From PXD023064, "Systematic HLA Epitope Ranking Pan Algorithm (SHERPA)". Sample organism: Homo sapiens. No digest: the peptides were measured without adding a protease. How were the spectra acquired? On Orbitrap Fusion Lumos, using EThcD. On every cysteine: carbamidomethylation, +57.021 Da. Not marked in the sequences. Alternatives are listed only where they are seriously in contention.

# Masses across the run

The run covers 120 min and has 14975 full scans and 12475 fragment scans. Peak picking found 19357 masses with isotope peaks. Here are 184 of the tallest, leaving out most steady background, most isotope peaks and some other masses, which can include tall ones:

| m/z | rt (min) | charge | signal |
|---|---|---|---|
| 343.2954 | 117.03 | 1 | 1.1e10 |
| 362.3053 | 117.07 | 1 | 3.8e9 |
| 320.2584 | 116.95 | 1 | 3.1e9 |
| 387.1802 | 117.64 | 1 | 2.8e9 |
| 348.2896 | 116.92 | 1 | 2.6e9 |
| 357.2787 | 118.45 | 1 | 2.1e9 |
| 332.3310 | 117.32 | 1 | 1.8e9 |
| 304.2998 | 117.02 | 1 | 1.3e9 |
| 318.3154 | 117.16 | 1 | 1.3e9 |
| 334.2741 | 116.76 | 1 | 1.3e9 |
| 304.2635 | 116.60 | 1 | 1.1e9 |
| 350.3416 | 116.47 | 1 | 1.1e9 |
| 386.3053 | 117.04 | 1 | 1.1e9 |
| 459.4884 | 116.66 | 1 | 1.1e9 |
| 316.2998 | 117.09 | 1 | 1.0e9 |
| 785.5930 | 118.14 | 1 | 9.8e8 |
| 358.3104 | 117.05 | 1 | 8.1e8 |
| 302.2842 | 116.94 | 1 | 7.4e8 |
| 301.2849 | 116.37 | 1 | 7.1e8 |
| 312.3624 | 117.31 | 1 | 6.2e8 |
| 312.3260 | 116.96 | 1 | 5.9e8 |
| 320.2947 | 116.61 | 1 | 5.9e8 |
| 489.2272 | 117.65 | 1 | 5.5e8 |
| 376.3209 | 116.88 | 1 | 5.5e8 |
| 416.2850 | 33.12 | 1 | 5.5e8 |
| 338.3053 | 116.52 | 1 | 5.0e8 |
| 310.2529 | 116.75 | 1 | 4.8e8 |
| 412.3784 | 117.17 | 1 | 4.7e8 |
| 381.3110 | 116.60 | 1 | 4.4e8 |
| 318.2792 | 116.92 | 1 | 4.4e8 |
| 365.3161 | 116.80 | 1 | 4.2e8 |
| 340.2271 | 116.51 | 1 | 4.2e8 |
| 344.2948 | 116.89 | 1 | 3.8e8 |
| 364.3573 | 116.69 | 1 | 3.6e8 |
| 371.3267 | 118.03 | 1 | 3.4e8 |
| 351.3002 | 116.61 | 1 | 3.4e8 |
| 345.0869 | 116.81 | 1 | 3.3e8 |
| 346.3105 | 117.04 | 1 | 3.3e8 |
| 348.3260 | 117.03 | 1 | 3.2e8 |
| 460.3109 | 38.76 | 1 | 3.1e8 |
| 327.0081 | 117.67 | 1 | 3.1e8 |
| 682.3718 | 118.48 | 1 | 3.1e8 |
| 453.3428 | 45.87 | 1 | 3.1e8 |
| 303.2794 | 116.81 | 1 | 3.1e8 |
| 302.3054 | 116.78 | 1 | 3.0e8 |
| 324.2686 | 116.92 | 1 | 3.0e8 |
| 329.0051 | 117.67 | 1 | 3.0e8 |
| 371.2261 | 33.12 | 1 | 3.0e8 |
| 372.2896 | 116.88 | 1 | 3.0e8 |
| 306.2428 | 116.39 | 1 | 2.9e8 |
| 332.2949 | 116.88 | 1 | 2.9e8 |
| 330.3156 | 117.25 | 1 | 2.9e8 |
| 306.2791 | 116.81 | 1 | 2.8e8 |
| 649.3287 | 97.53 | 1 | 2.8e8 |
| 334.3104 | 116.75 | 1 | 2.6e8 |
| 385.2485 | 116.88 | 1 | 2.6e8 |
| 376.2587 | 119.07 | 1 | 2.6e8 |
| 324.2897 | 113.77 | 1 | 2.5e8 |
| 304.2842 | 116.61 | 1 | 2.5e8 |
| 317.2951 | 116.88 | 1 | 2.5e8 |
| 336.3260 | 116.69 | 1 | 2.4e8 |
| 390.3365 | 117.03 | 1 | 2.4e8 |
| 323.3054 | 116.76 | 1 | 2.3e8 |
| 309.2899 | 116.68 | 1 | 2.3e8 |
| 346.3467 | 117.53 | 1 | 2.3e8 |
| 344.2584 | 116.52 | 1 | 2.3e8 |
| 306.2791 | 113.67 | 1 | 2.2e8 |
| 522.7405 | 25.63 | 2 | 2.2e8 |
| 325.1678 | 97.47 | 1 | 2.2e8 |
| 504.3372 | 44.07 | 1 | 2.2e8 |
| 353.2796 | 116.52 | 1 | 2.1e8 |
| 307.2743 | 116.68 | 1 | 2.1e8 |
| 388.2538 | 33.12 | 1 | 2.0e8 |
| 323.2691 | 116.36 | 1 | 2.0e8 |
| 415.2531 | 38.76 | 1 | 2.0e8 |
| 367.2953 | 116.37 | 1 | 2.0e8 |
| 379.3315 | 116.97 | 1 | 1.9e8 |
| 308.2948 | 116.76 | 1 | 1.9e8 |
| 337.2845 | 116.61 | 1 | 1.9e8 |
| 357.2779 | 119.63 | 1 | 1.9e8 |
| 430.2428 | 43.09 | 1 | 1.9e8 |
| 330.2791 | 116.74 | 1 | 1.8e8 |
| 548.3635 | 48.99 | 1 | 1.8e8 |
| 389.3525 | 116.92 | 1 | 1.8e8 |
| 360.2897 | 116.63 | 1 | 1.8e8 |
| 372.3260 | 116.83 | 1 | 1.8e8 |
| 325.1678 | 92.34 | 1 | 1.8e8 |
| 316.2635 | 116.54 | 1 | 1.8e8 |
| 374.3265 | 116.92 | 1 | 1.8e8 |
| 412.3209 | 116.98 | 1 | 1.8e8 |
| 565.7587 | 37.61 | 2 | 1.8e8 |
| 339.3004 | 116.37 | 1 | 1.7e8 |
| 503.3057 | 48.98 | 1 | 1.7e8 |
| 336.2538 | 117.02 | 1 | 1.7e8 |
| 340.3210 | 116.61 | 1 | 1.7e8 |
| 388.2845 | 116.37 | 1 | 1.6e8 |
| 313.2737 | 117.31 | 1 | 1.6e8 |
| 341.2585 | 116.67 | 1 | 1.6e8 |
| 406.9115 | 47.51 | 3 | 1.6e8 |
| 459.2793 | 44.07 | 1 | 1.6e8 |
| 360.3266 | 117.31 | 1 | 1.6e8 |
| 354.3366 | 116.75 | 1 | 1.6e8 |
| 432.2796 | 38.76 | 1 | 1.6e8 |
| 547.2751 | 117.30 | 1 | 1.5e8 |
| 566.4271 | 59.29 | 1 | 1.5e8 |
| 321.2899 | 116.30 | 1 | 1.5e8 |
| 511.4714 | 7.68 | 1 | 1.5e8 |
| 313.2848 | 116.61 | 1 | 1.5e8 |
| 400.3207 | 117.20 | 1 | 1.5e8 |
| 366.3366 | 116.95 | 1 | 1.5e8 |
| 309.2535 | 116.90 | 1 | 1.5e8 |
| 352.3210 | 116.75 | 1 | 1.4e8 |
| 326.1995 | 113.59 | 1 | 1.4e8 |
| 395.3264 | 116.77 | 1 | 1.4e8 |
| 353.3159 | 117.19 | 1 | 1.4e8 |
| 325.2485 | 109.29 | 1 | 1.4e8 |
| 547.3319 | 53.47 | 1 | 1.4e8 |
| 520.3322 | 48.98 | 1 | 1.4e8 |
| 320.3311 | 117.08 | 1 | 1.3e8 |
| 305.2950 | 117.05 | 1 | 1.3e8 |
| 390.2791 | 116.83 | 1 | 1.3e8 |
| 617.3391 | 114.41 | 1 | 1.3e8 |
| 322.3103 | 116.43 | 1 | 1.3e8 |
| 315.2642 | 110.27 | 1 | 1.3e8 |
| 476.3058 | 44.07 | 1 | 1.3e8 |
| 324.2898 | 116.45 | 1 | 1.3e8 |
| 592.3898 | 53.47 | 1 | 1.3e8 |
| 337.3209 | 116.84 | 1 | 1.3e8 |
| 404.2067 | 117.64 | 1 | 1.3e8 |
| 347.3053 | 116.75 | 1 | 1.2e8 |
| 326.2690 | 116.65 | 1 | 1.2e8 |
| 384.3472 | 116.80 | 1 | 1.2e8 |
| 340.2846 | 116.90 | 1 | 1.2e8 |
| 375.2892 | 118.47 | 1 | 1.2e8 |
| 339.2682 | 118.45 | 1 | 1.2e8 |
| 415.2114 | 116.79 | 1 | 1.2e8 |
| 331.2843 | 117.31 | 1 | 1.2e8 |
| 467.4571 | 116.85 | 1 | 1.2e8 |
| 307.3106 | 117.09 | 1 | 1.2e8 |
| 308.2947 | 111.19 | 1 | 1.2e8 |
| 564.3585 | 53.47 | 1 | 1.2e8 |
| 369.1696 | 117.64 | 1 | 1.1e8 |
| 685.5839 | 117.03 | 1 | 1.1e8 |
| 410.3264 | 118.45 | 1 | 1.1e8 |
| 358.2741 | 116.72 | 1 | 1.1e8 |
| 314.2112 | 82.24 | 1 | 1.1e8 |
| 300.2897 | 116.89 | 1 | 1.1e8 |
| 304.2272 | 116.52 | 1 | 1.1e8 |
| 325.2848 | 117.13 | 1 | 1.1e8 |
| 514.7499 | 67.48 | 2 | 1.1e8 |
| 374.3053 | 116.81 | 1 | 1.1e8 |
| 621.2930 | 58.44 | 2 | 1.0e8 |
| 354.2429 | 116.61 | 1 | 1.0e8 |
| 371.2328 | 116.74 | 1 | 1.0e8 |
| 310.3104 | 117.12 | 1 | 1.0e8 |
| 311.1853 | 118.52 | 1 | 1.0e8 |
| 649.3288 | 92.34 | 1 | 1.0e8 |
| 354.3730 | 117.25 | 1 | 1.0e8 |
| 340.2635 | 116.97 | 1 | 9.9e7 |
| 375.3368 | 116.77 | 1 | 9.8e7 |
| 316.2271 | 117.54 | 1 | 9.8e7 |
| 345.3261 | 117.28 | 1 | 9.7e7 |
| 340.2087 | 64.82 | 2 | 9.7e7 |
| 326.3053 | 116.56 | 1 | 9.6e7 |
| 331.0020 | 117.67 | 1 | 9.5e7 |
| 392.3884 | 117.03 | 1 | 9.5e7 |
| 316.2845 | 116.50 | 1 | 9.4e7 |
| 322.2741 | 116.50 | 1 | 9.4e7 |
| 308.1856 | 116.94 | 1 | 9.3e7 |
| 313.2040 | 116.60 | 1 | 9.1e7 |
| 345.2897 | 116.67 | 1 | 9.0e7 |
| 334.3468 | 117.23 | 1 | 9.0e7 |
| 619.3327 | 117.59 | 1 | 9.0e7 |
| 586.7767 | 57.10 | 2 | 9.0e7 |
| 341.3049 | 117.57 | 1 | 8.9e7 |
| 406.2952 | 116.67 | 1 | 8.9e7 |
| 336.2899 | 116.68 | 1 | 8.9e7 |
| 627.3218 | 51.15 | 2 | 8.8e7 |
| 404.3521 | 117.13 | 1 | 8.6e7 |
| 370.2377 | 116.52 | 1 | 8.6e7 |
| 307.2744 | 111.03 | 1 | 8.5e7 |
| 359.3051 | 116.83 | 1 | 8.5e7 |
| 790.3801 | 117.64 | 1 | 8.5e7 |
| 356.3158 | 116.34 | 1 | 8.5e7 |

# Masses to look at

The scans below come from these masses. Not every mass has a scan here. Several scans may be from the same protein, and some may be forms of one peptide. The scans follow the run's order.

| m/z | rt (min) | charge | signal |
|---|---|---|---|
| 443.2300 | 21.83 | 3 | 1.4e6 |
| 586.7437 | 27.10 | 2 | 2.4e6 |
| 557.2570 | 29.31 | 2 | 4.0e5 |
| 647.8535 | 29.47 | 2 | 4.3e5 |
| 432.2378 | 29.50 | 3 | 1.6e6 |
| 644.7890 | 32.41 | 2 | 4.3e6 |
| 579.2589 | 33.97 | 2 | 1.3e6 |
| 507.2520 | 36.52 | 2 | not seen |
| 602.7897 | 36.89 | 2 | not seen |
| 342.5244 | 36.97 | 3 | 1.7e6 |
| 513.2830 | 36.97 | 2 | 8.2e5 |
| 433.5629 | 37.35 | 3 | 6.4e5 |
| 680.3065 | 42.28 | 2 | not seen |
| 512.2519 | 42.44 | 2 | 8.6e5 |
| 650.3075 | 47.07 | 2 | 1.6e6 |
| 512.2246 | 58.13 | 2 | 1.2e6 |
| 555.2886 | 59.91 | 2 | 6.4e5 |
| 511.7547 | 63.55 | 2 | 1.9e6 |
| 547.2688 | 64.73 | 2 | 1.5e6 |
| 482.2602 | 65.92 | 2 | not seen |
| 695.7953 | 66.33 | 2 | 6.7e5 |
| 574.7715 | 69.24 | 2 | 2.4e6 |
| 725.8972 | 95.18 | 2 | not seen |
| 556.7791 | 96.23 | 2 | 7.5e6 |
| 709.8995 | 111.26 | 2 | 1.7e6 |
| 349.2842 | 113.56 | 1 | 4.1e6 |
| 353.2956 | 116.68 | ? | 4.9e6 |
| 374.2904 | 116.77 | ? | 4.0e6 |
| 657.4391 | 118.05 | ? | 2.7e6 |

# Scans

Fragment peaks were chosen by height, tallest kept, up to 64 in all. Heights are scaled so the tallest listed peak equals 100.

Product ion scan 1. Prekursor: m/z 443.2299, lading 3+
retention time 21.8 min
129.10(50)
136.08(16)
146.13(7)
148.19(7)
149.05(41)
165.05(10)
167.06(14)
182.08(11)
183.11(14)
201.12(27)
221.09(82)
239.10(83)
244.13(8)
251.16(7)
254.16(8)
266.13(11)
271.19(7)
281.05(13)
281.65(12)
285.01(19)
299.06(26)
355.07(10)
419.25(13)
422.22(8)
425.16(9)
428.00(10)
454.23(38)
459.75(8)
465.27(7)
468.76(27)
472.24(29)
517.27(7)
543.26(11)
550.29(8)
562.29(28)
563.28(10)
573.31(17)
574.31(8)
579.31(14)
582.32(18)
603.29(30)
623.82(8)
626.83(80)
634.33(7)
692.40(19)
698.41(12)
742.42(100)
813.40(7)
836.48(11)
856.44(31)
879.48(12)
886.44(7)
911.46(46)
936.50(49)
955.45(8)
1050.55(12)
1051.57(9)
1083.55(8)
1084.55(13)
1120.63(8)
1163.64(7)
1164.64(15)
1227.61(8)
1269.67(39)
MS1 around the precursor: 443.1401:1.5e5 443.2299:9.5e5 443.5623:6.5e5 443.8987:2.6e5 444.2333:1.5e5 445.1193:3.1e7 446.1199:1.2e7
Matches:
1) EVKDPRHGNLY	very strong, 99%
From: Cation-independent mannose-6-phosphate receptor (IGF2R, P11717)
Peak assignments: 136.08 is imm(Y) | 182.08 is y1 | 201.12 is a2 | 422.22 is HGNL internal | 454.23 is b4-18 | 468.76 is c8(2+) | 472.24 is b4 | 517.27 is b9(2+) | 550.29 is y9(2+) | 562.29 is PRHGN internal | 582.32 is c10(2+) | 603.29 is y5 | 742.42 is c6 | 856.44 is y7 | 879.48 is c7 | 936.50 is c8 | 955.45 is z8 | 1050.55 is c9 | 1083.55 is z9 | 1084.55 is z9+1 | 1163.64 is c10

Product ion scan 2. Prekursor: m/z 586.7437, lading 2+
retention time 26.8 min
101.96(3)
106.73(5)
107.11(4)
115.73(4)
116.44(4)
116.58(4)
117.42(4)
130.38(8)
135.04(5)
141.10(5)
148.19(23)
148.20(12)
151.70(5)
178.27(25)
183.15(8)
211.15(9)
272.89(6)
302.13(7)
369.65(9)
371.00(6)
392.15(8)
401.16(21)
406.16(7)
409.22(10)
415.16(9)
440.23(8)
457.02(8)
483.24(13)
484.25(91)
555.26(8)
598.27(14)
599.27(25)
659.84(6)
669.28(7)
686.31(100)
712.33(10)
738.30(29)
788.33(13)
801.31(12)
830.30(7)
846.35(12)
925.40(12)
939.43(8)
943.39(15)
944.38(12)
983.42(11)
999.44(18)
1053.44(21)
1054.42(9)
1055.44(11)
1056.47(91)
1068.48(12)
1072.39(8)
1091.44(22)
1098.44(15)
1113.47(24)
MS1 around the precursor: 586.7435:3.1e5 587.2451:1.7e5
Matches:
1) [Acetyl]-MHRDSCPLD	very strong, 99%
From: Serine/arginine-rich splicing factor 3 (SRSF3, P84103)
Peak assignments: 183.15 is PL-28 internal | 211.15 is PL internal | 406.16 is b6-18(2+) | 415.16 is b6(2+) | 484.25 is c3 | 598.27 is c4-1 | 599.27 is c4 | 669.28 is b5 | 686.31 is c5 | 846.35 is z7 | 943.39 is c7 | 983.42 is z8 | 999.44 is y8 | 1056.47 is c8

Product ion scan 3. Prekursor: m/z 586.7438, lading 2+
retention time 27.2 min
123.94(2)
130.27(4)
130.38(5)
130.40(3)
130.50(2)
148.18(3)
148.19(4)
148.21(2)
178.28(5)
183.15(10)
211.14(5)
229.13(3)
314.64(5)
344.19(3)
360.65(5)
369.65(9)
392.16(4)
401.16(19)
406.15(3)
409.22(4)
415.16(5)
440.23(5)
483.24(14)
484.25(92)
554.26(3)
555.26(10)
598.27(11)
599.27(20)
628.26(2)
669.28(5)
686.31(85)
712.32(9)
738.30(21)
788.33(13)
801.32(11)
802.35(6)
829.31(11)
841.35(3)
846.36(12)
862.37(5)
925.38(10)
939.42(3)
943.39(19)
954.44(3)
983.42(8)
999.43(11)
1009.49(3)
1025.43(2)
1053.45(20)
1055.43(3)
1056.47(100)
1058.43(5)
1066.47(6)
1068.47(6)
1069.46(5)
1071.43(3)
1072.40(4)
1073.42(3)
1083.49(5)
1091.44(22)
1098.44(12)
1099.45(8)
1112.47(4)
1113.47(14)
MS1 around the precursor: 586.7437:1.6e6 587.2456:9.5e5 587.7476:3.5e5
Same precursor as scan 2 and at about the same time. Recurring here: that scan's c3, c4, c5, c7, c8, y8, z7 and z8.
Matches:
1) [Acetyl]-MHRDSCPLD	very strong, 99%
From: Serine/arginine-rich splicing factor 3 (SRSF3, P84103)
Peak assignments: 183.15 is PL-28 internal | 211.14 is PL internal | 344.19 is y3 | 406.15 is b6-18(2+) | 415.16 is b6(2+) | 483.24 is c3-1 | 484.25 is c3 | 598.27 is c4-1 | 599.27 is c4 | 669.28 is b5 | 686.31 is c5 | 829.31 is b6 | 846.36 is z7 | 862.37 is y7 | 943.39 is c7 | 983.42 is z8 | 999.43 is y8 | 1056.47 is c8

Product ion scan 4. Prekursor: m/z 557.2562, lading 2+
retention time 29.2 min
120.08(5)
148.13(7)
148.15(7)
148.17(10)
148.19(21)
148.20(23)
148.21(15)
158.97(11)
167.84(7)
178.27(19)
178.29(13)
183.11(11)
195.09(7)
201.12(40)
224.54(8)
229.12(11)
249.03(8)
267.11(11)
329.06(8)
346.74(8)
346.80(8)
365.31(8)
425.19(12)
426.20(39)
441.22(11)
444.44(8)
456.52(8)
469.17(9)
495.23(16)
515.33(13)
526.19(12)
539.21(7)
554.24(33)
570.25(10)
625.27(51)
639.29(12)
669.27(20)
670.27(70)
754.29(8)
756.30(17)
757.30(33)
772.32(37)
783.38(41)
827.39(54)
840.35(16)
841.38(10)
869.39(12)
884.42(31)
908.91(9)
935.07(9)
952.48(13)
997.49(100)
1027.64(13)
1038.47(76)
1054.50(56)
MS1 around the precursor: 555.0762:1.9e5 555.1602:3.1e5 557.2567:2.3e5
Matches:
1) EVISDEHGID	very strong, 99%
From: Tubulin beta-4A chain (TUBB4A, P04350) (or a close relative)
Peak assignments: 201.12 is a2 | 229.12 is b2 | 425.19 is z4 | 441.22 is y4 | 469.17 is SDEH internal | 554.24 is z5 | 570.25 is y5 | 669.27 is z6 | 754.29 is y7-18 | 756.30 is z7 | 772.32 is y7 | 827.39 is c7 | 869.39 is z8 | 884.42 is c8 | 997.49 is c9

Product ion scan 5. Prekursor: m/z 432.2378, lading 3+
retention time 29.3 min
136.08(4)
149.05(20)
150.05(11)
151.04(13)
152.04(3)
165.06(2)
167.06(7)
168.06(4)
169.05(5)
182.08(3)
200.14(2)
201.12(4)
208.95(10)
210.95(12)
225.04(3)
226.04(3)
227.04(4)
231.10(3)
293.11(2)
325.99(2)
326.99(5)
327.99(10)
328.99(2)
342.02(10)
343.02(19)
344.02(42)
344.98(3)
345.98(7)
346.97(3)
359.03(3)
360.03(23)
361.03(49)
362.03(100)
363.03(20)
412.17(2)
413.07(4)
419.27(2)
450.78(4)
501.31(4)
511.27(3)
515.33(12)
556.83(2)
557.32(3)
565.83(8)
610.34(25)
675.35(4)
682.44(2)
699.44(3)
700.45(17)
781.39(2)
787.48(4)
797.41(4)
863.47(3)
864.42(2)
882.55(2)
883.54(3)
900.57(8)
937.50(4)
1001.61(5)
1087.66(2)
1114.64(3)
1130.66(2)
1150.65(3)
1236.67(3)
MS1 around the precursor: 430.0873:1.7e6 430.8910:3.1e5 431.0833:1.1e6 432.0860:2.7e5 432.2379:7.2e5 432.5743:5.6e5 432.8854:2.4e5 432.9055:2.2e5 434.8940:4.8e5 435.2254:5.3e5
Matches:
1) EVIRKGSITEY	very strong, 99%
From: BCL2/adenovirus E1B 19 kDa protein-interacting protein 2 (BNIP2, Q12982)
Peak assignments: 136.08 is imm(Y) | 182.08 is y1 | 201.12 is a2 | 293.11 is y2-18 | 412.17 is y3 | 450.78 is c8(2+) | 501.31 is c9(2+) | 515.33 is c4 | 557.32 is b10(2+) | 565.83 is c10(2+) | 699.44 is c6-1 | 700.45 is c6 | 781.39 is z7 | 787.48 is c7 | 797.41 is y7 | 883.54 is b8 | 900.57 is c8 | 937.50 is z8 | 1001.61 is c9 | 1130.66 is c10 | 1150.65 is z10+1

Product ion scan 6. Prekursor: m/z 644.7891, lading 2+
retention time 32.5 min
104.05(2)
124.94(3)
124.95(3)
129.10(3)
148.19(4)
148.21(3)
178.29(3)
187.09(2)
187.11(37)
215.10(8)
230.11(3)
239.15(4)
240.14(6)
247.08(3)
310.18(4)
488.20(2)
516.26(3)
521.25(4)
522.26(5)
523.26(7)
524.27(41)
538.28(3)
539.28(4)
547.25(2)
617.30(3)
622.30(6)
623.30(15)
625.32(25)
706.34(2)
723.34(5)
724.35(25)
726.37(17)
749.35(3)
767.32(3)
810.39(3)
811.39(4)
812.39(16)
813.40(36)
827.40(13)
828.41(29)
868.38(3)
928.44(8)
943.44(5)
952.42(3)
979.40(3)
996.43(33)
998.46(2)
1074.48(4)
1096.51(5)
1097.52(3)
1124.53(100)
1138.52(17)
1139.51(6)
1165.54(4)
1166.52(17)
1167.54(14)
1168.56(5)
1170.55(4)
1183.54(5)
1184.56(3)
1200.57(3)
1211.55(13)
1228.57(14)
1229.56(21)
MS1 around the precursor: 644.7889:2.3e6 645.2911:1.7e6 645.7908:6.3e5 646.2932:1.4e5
Matches:
1) DVMDSTTTQKY	very strong, 99%
From: Pre-mRNA-processing-splicing factor 8 (PRPF8, Q6P2Q9)
Peak assignments: 104.05 is imm(M) | 187.11 is a2 | 215.10 is b2 | 230.11 is TQ internal | 247.08 is MD internal | 310.18 is y2 | 522.26 is y4-17 | 523.26 is z4 | 524.27 is z4+1 | 539.28 is y4 | 623.30 is y5-17 | 625.32 is z5+1 | 724.35 is y6-17 | 726.37 is z6+1 | 767.32 is c7 | 811.39 is y7-17 | 812.39 is z7 | 813.40 is z7+1 | 828.41 is y7 | 868.38 is c8 | 943.44 is y8 | 979.40 is b9 | 996.43 is c9 | 1074.48 is y9 | 1124.53 is c10

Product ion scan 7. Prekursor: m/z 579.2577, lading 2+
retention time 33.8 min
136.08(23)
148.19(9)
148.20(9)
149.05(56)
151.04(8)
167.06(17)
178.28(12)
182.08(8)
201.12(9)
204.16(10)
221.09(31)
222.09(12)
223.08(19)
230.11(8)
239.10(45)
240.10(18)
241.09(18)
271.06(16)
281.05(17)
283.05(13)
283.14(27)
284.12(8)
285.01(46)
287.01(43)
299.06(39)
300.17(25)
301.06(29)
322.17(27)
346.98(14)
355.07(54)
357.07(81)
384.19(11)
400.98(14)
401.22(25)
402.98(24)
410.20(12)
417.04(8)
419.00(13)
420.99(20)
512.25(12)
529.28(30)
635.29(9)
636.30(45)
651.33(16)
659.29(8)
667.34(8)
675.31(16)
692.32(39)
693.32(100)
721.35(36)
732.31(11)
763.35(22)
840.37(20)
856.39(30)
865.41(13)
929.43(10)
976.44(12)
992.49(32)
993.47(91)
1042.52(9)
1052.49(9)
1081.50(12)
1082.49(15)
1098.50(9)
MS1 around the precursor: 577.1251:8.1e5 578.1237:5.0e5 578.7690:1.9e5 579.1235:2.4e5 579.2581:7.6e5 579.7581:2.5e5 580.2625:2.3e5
Matches:
1) ETAYPGQTQY	very strong, 99%
From: Protein phosphatase EYA3 (EYA3, Q99504)
Peak assignments: 136.08 is imm(Y) | 182.08 is y1 | 283.14 is PGQ internal | 284.12 is b3-18 | 384.19 is PGQT internal | 512.25 is PGQTQ internal | 635.29 is c6-1 | 636.30 is c6 | 675.31 is y6-18 | 693.32 is y6 | 763.35 is c7-1 | 840.37 is z7 | 856.39 is y7 | 865.41 is c8 | 976.44 is b9 | 993.47 is c9

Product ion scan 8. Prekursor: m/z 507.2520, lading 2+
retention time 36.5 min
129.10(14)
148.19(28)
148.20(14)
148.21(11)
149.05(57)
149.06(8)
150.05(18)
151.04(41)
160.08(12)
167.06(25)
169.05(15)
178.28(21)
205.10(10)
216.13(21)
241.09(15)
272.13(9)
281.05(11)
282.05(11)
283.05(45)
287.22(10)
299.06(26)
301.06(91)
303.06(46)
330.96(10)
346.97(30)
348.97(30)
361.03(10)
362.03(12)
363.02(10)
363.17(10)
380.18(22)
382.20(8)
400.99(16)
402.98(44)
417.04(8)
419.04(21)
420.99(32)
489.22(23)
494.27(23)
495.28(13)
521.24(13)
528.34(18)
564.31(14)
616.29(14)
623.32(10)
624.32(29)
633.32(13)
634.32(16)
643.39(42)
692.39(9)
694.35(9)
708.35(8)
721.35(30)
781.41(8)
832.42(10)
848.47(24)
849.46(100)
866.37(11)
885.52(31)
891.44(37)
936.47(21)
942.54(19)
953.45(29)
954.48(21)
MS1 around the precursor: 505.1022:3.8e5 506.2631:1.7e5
Matches:
1) MTAAEISKY	very strong, 99%
From: ADP-ribosylation factor-like protein 5B (ARL5B, Q96KC2)
Peak assignments: 205.10 is a2 | 380.18 is y3-17 | 382.20 is y7-18(2+) | 494.27 is z4 | 495.28 is z4+1 | 521.24 is c5 | 623.32 is z5 | 624.32 is z5+1 | 633.32 is c6-1 | 634.32 is c6 | 694.35 is z6 | 721.35 is c7 | 781.41 is y7 | 832.42 is b8 | 849.46 is c8

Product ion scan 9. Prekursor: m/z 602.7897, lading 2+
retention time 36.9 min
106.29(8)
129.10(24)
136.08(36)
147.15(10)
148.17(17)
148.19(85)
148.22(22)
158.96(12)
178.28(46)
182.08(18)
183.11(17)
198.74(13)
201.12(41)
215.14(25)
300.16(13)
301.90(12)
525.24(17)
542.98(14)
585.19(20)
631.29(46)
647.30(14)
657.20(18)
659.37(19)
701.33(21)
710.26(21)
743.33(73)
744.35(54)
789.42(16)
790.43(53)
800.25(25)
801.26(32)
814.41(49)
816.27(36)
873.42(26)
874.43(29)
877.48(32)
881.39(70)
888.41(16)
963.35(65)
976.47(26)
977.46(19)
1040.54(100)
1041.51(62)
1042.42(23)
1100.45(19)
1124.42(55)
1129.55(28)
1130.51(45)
Matches:
1) EVSEIKSSYY	very strong, 99%
From: 2-oxoadipate dehydrogenase complex component E1 (DHTKD1, Q96HY7)
Peak assignments: 136.08 is imm(Y) | 182.08 is y1 | 201.12 is a2 | 631.29 is z5 | 647.30 is y5 | 790.43 is c7 | 873.42 is z7 | 874.43 is z7+1 | 877.48 is c8 | 976.47 is y8 | 1040.54 is c9

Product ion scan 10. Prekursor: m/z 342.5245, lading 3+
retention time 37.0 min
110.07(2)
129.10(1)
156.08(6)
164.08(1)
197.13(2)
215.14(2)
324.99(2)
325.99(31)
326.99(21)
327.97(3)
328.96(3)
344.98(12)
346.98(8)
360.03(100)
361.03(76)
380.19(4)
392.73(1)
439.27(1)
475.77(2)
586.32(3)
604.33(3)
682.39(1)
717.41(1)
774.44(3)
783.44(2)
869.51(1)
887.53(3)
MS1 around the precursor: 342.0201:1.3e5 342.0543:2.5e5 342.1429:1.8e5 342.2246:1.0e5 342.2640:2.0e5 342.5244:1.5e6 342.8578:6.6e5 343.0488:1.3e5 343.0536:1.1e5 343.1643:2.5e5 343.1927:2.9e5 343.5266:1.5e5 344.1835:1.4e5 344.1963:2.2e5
Matches:
1) EITDKLGLH	strong, 90%
From: ADP-ribosylation factor 1 (ARF1, P84077) (or a close relative)
Peak assignments: 110.07 is imm(H) | 156.08 is y1 | 215.14 is a2 | 439.27 is y4 | 604.33 is c5 | 682.39 is y6 | 717.41 is c6 | 774.44 is c7 | 783.44 is y7 | 887.53 is c8

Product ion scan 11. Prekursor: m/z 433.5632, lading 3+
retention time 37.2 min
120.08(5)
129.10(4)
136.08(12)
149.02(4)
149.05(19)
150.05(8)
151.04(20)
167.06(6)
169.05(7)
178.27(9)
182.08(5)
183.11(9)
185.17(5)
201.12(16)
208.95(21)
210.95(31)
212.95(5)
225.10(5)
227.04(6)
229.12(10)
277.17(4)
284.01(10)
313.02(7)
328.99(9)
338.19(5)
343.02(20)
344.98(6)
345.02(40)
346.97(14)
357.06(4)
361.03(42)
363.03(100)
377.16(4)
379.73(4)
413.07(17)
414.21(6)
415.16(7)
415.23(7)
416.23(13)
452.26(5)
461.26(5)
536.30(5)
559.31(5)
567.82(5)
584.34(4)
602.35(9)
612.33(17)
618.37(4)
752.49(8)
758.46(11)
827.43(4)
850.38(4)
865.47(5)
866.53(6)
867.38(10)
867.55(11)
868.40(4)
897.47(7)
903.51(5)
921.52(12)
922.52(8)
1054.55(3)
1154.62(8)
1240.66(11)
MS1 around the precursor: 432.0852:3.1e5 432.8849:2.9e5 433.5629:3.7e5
Matches:
1) EVLDKRYNVY	strong, 90%
From: Serine/threonine-protein kinase PRP4 homolog (PRP4K, Q13523)
Peak assignments: 136.08 is imm(Y) | 182.08 is y1 | 201.12 is a2 | 229.12 is b2 | 379.73 is c6(2+) | 461.26 is c7(2+) | 559.31 is b9(2+) | 567.82 is c9(2+) | 602.35 is c5 | 758.46 is c6 | 921.52 is c7 | 1054.55 is z8 | 1154.62 is z9+1

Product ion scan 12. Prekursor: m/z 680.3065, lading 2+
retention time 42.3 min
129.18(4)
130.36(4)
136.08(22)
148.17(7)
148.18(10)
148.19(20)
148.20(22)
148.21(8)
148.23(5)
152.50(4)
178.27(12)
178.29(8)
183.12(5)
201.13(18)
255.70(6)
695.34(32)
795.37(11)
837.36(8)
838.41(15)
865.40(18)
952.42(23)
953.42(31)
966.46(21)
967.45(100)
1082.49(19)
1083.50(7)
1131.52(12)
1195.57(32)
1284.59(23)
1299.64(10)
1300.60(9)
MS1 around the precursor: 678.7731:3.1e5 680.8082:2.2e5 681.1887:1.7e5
Matches:
1) EVYSADREDLY	very strong, 99%
From: Pre-mRNA-processing-splicing factor 8 (PRPF8, Q6P2Q9)
Peak assignments: 136.08 is imm(Y) | 201.13 is a2 | 695.34 is y5 | 838.41 is c7 | 865.40 is z7 | 952.42 is z8 | 967.45 is c8 | 1082.49 is c9 | 1131.52 is y9 | 1195.57 is c10

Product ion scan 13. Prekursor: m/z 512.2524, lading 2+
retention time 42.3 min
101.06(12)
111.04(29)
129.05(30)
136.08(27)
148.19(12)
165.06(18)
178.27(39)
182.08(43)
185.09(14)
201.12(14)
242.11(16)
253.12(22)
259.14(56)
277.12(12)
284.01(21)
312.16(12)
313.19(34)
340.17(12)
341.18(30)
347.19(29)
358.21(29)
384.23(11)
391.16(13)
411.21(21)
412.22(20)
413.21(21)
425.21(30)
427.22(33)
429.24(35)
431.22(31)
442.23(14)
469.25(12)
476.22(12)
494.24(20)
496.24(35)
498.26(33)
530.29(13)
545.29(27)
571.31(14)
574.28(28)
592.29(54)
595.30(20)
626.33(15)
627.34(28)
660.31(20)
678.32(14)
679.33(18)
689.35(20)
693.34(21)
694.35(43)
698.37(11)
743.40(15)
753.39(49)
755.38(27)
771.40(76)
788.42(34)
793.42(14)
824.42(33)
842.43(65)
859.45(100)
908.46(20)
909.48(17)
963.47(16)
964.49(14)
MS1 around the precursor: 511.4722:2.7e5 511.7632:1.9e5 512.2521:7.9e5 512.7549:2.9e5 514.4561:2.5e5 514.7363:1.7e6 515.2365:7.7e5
Matches:
1) ELSPSEKAY	strong, 95%
From: Short transient receptor potential channel 4 (TRPC4, Q9UBN4)
Peak assignments: 136.08 is imm(Y) | 182.08 is y1 | 185.09 is SP internal | 201.12 is LS internal | 253.12 is y2 | 312.16 is b3-18 | 347.19 is c3 | 413.21 is b8-17(2+) | 427.22 is b4 | 442.23 is PSEK internal | 494.24 is z4 | 496.24 is b5-18 | 660.31 is c6 | 678.32 is z6 | 679.33 is z6+1 | 694.35 is y6 | 743.40 is a7 | 753.39 is b7-18 | 771.40 is b7 | 788.42 is c7 | 824.42 is b8-18 | 842.43 is b8 | 859.45 is c8

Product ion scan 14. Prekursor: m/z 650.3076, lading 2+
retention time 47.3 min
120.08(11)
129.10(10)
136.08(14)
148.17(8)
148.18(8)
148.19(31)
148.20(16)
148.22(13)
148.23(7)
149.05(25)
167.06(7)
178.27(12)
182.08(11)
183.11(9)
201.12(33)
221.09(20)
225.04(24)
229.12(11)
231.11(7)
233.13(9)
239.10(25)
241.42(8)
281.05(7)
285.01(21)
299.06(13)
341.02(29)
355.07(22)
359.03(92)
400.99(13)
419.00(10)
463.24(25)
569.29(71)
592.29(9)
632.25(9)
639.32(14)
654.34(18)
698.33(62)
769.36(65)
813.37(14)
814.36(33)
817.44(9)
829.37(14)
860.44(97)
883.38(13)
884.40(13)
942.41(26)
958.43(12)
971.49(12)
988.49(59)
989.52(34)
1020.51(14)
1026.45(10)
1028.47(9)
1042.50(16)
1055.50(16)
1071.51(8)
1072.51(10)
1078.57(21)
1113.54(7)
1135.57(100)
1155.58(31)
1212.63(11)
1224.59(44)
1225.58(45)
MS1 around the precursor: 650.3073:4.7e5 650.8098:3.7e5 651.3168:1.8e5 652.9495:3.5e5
Matches:
1) EVIEDEKQFY	very strong, 99%
From: N-terminal Xaa-Pro-Lys N-methyltransferase 1 (NTMT1, Q9BV86)
Peak assignments: 120.08 is imm(F) | 136.08 is imm(Y) | 182.08 is y1 | 201.12 is a2 | 229.12 is b2 | 569.29 is z4 | 698.33 is z5 | 813.37 is z6 | 814.36 is z6+1 | 829.37 is y6 | 860.44 is c7 | 942.41 is z7 | 958.43 is y7 | 971.49 is b8 | 988.49 is c8 | 1055.50 is z8 | 1071.51 is y8 | 1072.51 is y8 M+1 | 1135.57 is c9

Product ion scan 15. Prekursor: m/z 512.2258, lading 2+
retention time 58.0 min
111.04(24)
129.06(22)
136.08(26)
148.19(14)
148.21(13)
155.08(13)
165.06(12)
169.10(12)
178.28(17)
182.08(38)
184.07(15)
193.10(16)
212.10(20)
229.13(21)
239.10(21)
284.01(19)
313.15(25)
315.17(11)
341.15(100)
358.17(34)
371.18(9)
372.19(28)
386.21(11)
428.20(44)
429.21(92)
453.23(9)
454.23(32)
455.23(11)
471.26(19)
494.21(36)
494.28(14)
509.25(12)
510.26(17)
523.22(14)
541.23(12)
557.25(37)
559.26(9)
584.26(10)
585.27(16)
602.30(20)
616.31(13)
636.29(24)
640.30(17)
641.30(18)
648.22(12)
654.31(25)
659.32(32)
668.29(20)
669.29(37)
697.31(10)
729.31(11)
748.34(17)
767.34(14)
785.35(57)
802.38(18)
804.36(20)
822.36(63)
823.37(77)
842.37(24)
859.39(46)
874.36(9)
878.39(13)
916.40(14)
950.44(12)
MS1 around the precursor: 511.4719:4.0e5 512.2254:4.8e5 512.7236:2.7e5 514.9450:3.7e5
Matches:
1) EAPGGELMGY	very strong, 99%
From: N-alpha-acetyltransferase 20 (NAA20, P61599)
Peak assignments: 136.08 is imm(Y) | 182.08 is y1 | 212.10 is PGG internal | 239.10 is y2 | 315.17 is c3 | 341.15 is PGGE internal | 371.18 is c4-1 | 372.19 is c4 | 428.20 is c5-1 | 429.21 is c5 | 454.23 is PGGEL internal | 523.22 is b6-18 | 541.23 is b6 | 557.25 is c6-1 | 585.27 is PGGELM internal | 636.29 is b7-18 | 654.31 is b7 | 669.29 is y6 | 767.34 is b8-18 | 785.35 is b8 | 802.38 is c8 | 823.37 is y8 | 842.37 is b9 | 859.39 is c9 | 878.39 is z9

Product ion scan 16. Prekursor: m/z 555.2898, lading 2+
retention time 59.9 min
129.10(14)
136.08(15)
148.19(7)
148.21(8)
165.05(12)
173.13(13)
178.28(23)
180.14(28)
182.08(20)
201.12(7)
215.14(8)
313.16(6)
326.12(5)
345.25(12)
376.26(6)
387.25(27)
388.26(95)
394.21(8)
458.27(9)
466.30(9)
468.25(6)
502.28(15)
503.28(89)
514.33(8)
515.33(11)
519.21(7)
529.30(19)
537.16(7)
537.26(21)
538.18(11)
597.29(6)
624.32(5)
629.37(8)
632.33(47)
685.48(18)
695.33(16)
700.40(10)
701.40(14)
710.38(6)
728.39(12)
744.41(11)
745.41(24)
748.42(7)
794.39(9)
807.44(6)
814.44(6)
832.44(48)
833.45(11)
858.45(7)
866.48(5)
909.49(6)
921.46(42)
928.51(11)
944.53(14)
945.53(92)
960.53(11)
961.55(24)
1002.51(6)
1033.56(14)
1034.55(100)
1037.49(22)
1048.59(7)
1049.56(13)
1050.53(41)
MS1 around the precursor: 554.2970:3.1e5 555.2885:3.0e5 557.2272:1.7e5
Matches:
1) ELKDEISLY	very strong, 99%
From: Centrosomal protein of 152 kDa (CEP152, O94986)
Peak assignments: 136.08 is imm(Y) | 173.13 is IS-28 internal | 182.08 is y1 | 201.12 is IS internal | 215.14 is a2 | 387.25 is c3-1 | 388.26 is c3 | 468.25 is b4-18 | 502.28 is c4-1 | 503.28 is c4 | 597.29 is b5-18 | 632.33 is c5 | 728.39 is b6 | 745.41 is c6 | 832.44 is c7 | 928.51 is b8 | 945.53 is c8

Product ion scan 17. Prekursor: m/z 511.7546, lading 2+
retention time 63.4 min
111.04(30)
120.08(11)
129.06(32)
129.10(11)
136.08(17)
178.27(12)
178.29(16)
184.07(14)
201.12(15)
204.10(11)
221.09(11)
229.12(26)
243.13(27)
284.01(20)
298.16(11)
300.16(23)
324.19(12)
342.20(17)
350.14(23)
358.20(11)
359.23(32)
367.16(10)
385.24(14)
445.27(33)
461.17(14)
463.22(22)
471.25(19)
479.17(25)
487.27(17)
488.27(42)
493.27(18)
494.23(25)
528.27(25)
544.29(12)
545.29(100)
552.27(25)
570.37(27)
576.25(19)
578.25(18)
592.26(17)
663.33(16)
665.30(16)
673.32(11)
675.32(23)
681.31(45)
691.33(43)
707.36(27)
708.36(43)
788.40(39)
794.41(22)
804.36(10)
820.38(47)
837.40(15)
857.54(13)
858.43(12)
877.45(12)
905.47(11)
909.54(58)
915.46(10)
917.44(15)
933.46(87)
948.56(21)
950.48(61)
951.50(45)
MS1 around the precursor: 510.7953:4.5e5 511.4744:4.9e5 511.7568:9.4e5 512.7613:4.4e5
Matches:
1) EVIEGYEIA	very strong, 99%
From: T-complex protein 1 subunit theta (CCT8, P50990)
Peak assignments: 136.08 is imm(Y) | 201.12 is a2 | 221.09 is GY internal | 229.12 is b2 | 243.13 is IE internal | 300.16 is IEG internal | 324.19 is b3-18 | 342.20 is b3 | 350.14 is EGY internal | 359.23 is c3 | 463.22 is IEGY internal | 471.25 is b4 | 487.27 is c4-1 | 488.27 is c4 | 528.27 is b5 | 544.29 is c5-1 | 545.29 is c5 | 552.27 is y5 | 665.30 is z6 | 673.32 is b6-18 | 681.31 is y6 | 691.33 is b6 | 707.36 is c6-1 | 708.36 is c6 | 794.41 is y7 | 820.38 is b7 | 837.40 is c7 | 877.45 is z8 | 905.47 is a8 | 915.46 is b8-18 | 933.46 is b8 | 950.48 is c8

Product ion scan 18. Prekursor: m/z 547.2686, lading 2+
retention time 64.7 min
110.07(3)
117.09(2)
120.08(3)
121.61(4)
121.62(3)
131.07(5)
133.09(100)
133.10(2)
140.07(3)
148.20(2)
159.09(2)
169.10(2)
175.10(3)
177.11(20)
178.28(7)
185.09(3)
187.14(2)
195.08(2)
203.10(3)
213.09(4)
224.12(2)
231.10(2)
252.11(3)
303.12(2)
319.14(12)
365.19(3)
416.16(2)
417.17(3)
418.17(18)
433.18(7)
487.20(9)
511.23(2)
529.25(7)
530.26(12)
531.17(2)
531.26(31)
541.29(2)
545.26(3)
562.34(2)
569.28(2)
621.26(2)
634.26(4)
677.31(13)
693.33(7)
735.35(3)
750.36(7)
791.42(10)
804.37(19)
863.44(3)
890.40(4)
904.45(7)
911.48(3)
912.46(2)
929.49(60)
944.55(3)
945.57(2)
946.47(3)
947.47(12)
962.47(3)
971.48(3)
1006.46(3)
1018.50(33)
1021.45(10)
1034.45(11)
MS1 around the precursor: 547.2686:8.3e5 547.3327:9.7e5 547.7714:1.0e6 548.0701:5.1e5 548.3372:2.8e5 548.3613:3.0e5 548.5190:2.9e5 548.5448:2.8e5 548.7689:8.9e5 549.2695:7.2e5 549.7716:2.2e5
Matches:
1) ETLGFLNHY	very strong, 99%
From: Heterogeneous nuclear ribonucleoprotein L (HNRNPL, P14866)
Peak assignments: 110.07 is imm(H) | 120.08 is imm(F) | 203.10 is a2 | 213.09 is b2-18 | 231.10 is b2 | 303.12 is z2 | 319.14 is y2 | 416.16 is y3-17 | 417.17 is z3 | 418.17 is z3+1 | 433.18 is y3 | 531.26 is z4+1 | 677.31 is z5 | 693.33 is y5 | 735.35 is z6+1 | 750.36 is y6 | 791.42 is c7-1 | 863.44 is y7 | 912.46 is b8 | 929.49 is c8 | 947.47 is y8-17

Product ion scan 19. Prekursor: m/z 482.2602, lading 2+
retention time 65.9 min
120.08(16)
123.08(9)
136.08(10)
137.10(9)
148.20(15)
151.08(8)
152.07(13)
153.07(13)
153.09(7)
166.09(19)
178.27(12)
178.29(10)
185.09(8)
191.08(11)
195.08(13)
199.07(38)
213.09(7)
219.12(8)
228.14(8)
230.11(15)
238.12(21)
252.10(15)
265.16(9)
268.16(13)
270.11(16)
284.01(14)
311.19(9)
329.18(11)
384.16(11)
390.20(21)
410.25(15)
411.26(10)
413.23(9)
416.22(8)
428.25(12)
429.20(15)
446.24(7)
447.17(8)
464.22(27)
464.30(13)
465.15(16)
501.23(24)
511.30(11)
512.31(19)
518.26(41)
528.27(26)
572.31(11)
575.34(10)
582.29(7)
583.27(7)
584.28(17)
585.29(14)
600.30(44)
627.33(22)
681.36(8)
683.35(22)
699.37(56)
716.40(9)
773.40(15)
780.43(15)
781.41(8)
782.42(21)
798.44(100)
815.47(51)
Matches:
1) VGDTQVVVF	very strong, 99%
From: T-complex protein 1 subunit theta (CCT8, P50990)
Peak assignments: 120.08 is imm(F) | 166.09 is y1 | 228.14 is QV internal | 230.11 is TQ internal | 265.16 is y2 | 329.18 is TQV internal | 390.20 is c4 | 428.25 is TQVV internal | 501.23 is b5 | 518.26 is c5 | 572.31 is a6 | 575.34 is z5 | 582.29 is b6-18 | 583.27 is b6-17 | 600.30 is b6 | 681.36 is b7-18 | 699.37 is b7 | 716.40 is c7 | 780.43 is b8-18 | 781.41 is b8-17 | 798.44 is b8 | 815.47 is c8

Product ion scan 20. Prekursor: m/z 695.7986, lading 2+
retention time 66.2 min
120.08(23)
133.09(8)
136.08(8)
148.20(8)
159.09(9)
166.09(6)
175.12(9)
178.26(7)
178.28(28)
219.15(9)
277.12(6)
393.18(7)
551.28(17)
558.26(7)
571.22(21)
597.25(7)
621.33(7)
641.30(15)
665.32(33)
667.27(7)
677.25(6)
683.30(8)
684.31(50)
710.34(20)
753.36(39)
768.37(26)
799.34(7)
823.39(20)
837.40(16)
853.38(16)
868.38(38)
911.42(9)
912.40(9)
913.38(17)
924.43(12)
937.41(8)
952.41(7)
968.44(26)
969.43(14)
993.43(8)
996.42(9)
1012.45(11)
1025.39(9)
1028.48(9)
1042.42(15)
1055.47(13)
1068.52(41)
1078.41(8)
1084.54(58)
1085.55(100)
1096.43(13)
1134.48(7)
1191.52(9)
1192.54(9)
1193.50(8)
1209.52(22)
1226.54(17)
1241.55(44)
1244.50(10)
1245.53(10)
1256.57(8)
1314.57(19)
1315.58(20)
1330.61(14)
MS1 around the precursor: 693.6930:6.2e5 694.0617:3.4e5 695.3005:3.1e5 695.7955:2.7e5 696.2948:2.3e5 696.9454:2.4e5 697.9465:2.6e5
Matches:
1) ETYCIDNEALY	strong, 90%
From: Tubulin beta-4A chain (TUBB4A, P04350) (or a close relative)
Peak assignments: 136.08 is imm(Y) | 571.22 is c4 | 683.30 is c5-1 | 684.31 is c5 | 799.34 is c6 | 837.40 is y7 | 913.38 is c7 | 1025.39 is b8 | 1042.42 is c8 | 1078.41 is b9-18 | 1096.43 is b9 | 1191.52 is b10-18 | 1209.52 is b10 | 1226.54 is c10 | 1245.53 is z10

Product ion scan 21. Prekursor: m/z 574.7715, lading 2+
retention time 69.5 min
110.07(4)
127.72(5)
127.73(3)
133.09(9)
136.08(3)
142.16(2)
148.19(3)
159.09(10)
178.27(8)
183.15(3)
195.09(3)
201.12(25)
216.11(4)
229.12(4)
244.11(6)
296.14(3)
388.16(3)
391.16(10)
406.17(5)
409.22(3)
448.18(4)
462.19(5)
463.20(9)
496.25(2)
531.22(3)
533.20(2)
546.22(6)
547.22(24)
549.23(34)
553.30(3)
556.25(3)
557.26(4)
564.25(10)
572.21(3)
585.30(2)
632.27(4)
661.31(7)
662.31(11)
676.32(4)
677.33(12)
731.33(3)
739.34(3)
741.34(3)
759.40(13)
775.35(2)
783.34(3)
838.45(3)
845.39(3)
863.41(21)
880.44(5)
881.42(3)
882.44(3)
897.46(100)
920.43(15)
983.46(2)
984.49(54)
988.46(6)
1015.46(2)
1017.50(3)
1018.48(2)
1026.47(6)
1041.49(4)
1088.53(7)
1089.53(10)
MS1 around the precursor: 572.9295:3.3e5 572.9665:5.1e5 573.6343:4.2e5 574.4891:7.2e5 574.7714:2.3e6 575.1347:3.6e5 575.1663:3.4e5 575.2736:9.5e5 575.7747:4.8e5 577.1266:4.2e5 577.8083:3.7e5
Matches:
1) DIGWITGHSY	very strong, 99%
From: Acetyl-coenzyme A synthetase 2-like, mitochondrial (ACSS1, Q9NUB1) (or a close relative)
Peak assignments: 110.07 is imm(H) | 136.08 is imm(Y) | 159.09 is imm(W) | 195.09 is GH internal | 201.12 is a2 | 216.11 is GW-28 internal | 229.12 is b2 | 244.11 is GW internal | 296.14 is TGH internal | 388.16 is y3-18 | 391.16 is z3+1 | 406.17 is y3 | 409.22 is ITGH internal | 448.18 is z4+1 | 463.20 is y4 | 549.23 is z5+1 | 564.25 is y5 | 585.30 is b5 | 661.31 is z6 | 662.31 is z6+1 | 677.33 is y6 | 759.40 is c7-1 | 845.39 is y7-18 | 863.41 is y7 | 880.44 is b8 | 897.46 is c8 | 920.43 is y8 | 984.49 is c9 | 1017.50 is z9

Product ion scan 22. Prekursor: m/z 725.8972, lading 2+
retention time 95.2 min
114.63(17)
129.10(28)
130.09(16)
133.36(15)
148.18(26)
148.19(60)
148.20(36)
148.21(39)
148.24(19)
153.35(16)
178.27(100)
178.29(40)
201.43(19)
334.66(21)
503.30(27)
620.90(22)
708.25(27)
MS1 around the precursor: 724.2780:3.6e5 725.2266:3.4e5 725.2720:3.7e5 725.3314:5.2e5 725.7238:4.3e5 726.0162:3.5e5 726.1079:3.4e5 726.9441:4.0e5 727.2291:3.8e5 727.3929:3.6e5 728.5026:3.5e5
Matches: unidentified

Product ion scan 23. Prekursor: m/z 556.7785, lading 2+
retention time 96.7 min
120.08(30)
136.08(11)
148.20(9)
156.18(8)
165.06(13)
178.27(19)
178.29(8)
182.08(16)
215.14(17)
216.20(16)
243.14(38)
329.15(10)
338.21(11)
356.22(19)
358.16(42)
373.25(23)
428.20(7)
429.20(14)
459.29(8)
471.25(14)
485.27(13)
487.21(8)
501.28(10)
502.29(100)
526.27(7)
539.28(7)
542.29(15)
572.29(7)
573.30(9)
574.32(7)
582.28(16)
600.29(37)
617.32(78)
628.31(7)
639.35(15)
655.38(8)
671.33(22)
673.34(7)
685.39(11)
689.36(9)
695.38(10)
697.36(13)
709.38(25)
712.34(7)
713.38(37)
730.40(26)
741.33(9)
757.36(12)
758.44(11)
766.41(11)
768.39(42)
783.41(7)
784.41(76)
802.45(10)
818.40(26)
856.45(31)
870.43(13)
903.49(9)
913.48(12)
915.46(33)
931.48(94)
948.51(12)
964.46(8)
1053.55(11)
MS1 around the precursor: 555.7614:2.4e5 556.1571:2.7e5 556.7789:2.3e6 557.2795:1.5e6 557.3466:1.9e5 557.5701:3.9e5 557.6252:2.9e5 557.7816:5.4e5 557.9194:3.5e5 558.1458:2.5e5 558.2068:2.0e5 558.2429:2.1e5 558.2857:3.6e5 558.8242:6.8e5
Matches:
1) EIIEDLAFY	very strong, 99%
From: Transportin-3 (TNPO3, Q9Y5L0)
Peak assignments: 120.08 is imm(F) | 136.08 is imm(Y) | 182.08 is y1 | 215.14 is a2 | 243.14 is b2 | 329.15 is y2 | 338.21 is b3-18 | 356.22 is b3 | 358.16 is IED internal | 373.25 is c3 | 429.20 is EDLA internal | 471.25 is IIED internal | 485.27 is b4 | 501.28 is c4-1 | 502.29 is c4 | 572.29 is a5 | 582.28 is b5-18 | 600.29 is b5 | 617.32 is c5 | 628.31 is y5 | 713.38 is b6 | 730.40 is c6 | 741.33 is z6 | 766.41 is b7-18 | 784.41 is b7 | 870.43 is y7 | 913.48 is b8-18 | 931.48 is b8 | 948.51 is c8

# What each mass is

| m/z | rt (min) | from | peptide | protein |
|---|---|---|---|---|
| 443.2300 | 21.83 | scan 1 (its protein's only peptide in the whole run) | EVKDPRHGNLY | IGF2R (rests on one peptide) |
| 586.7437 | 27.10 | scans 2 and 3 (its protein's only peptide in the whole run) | [Acetyl]-MHRDSCPLD | SRSF3 (rests on one peptide) |
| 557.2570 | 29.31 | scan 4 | EVISDEHGID | TUBB4A (or a close relative) |
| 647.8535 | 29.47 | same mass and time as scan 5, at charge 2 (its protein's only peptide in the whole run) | EVIRKGSITEY | BNIP2 (rests on one peptide) |
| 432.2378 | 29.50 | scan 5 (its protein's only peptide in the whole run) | EVIRKGSITEY | BNIP2 (rests on one peptide) |
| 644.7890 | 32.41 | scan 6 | DVMDSTTTQKY | PRPF8 |
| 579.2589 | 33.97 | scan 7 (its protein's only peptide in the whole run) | ETAYPGQTQY | EYA3 (rests on one peptide) |
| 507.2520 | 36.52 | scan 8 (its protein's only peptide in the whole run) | MTAAEISKY | ARL5B (rests on one peptide) |
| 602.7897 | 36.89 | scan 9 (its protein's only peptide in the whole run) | EVSEIKSSYY | DHTKD1 (rests on one peptide) |
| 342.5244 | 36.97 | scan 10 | EITDKLGLH | ARF1 (or a close relative) |
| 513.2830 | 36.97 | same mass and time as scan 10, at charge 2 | EITDKLGLH | ARF1 (or a close relative) |
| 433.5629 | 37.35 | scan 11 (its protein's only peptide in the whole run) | EVLDKRYNVY | PRP4K (rests on one peptide) |
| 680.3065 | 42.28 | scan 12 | EVYSADREDLY | PRPF8 |
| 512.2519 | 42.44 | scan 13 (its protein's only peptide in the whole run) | ELSPSEKAY | TRPC4 (rests on one peptide) |
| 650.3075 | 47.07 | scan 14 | EVIEDEKQFY | NTMT1 |
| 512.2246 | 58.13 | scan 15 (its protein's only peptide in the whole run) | EAPGGELMGY | NAA20 (rests on one peptide) |
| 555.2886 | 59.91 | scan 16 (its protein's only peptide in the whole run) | ELKDEISLY | CEP152 (rests on one peptide) |
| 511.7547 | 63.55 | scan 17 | EVIEGYEIA | CCT8 |
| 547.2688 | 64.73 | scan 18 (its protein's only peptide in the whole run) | ETLGFLNHY | HNRNPL (rests on one peptide) |
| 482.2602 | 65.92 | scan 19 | VGDTQVVVF | CCT8 |
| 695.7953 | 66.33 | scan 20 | ETYCIDNEALY | TUBB4A (or a close relative) |
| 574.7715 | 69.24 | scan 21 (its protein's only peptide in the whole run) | DIGWITGHSY | ACSS1 (or a close relative) (rests on one peptide) |
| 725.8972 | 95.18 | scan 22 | unassigned | - |
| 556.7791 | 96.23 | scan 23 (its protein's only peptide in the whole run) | EIIEDLAFY | TNPO3 (rests on one peptide) |
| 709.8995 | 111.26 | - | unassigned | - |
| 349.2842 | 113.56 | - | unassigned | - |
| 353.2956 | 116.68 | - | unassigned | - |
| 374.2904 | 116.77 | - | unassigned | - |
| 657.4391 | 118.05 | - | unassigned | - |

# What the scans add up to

- Scans 4 and 20: 2 peptides of Tubulin beta-4A chain (TUBB4A, P04350). These scans cover residues 22-31 and 198-208 of its 444 residues. Each could also come from a close relative.
- Scans 6 and 12: 2 peptides of Pre-mRNA-processing-splicing factor 8 (PRPF8, Q6P2Q9). These scans cover residues 1650-1660 and 2324-2334 of its 2335 residues.
- Scans 17 and 19: 2 peptides of T-complex protein 1 subunit theta (CCT8, P50990). These scans cover residues 127-135 and 355-363 of its 548 residues.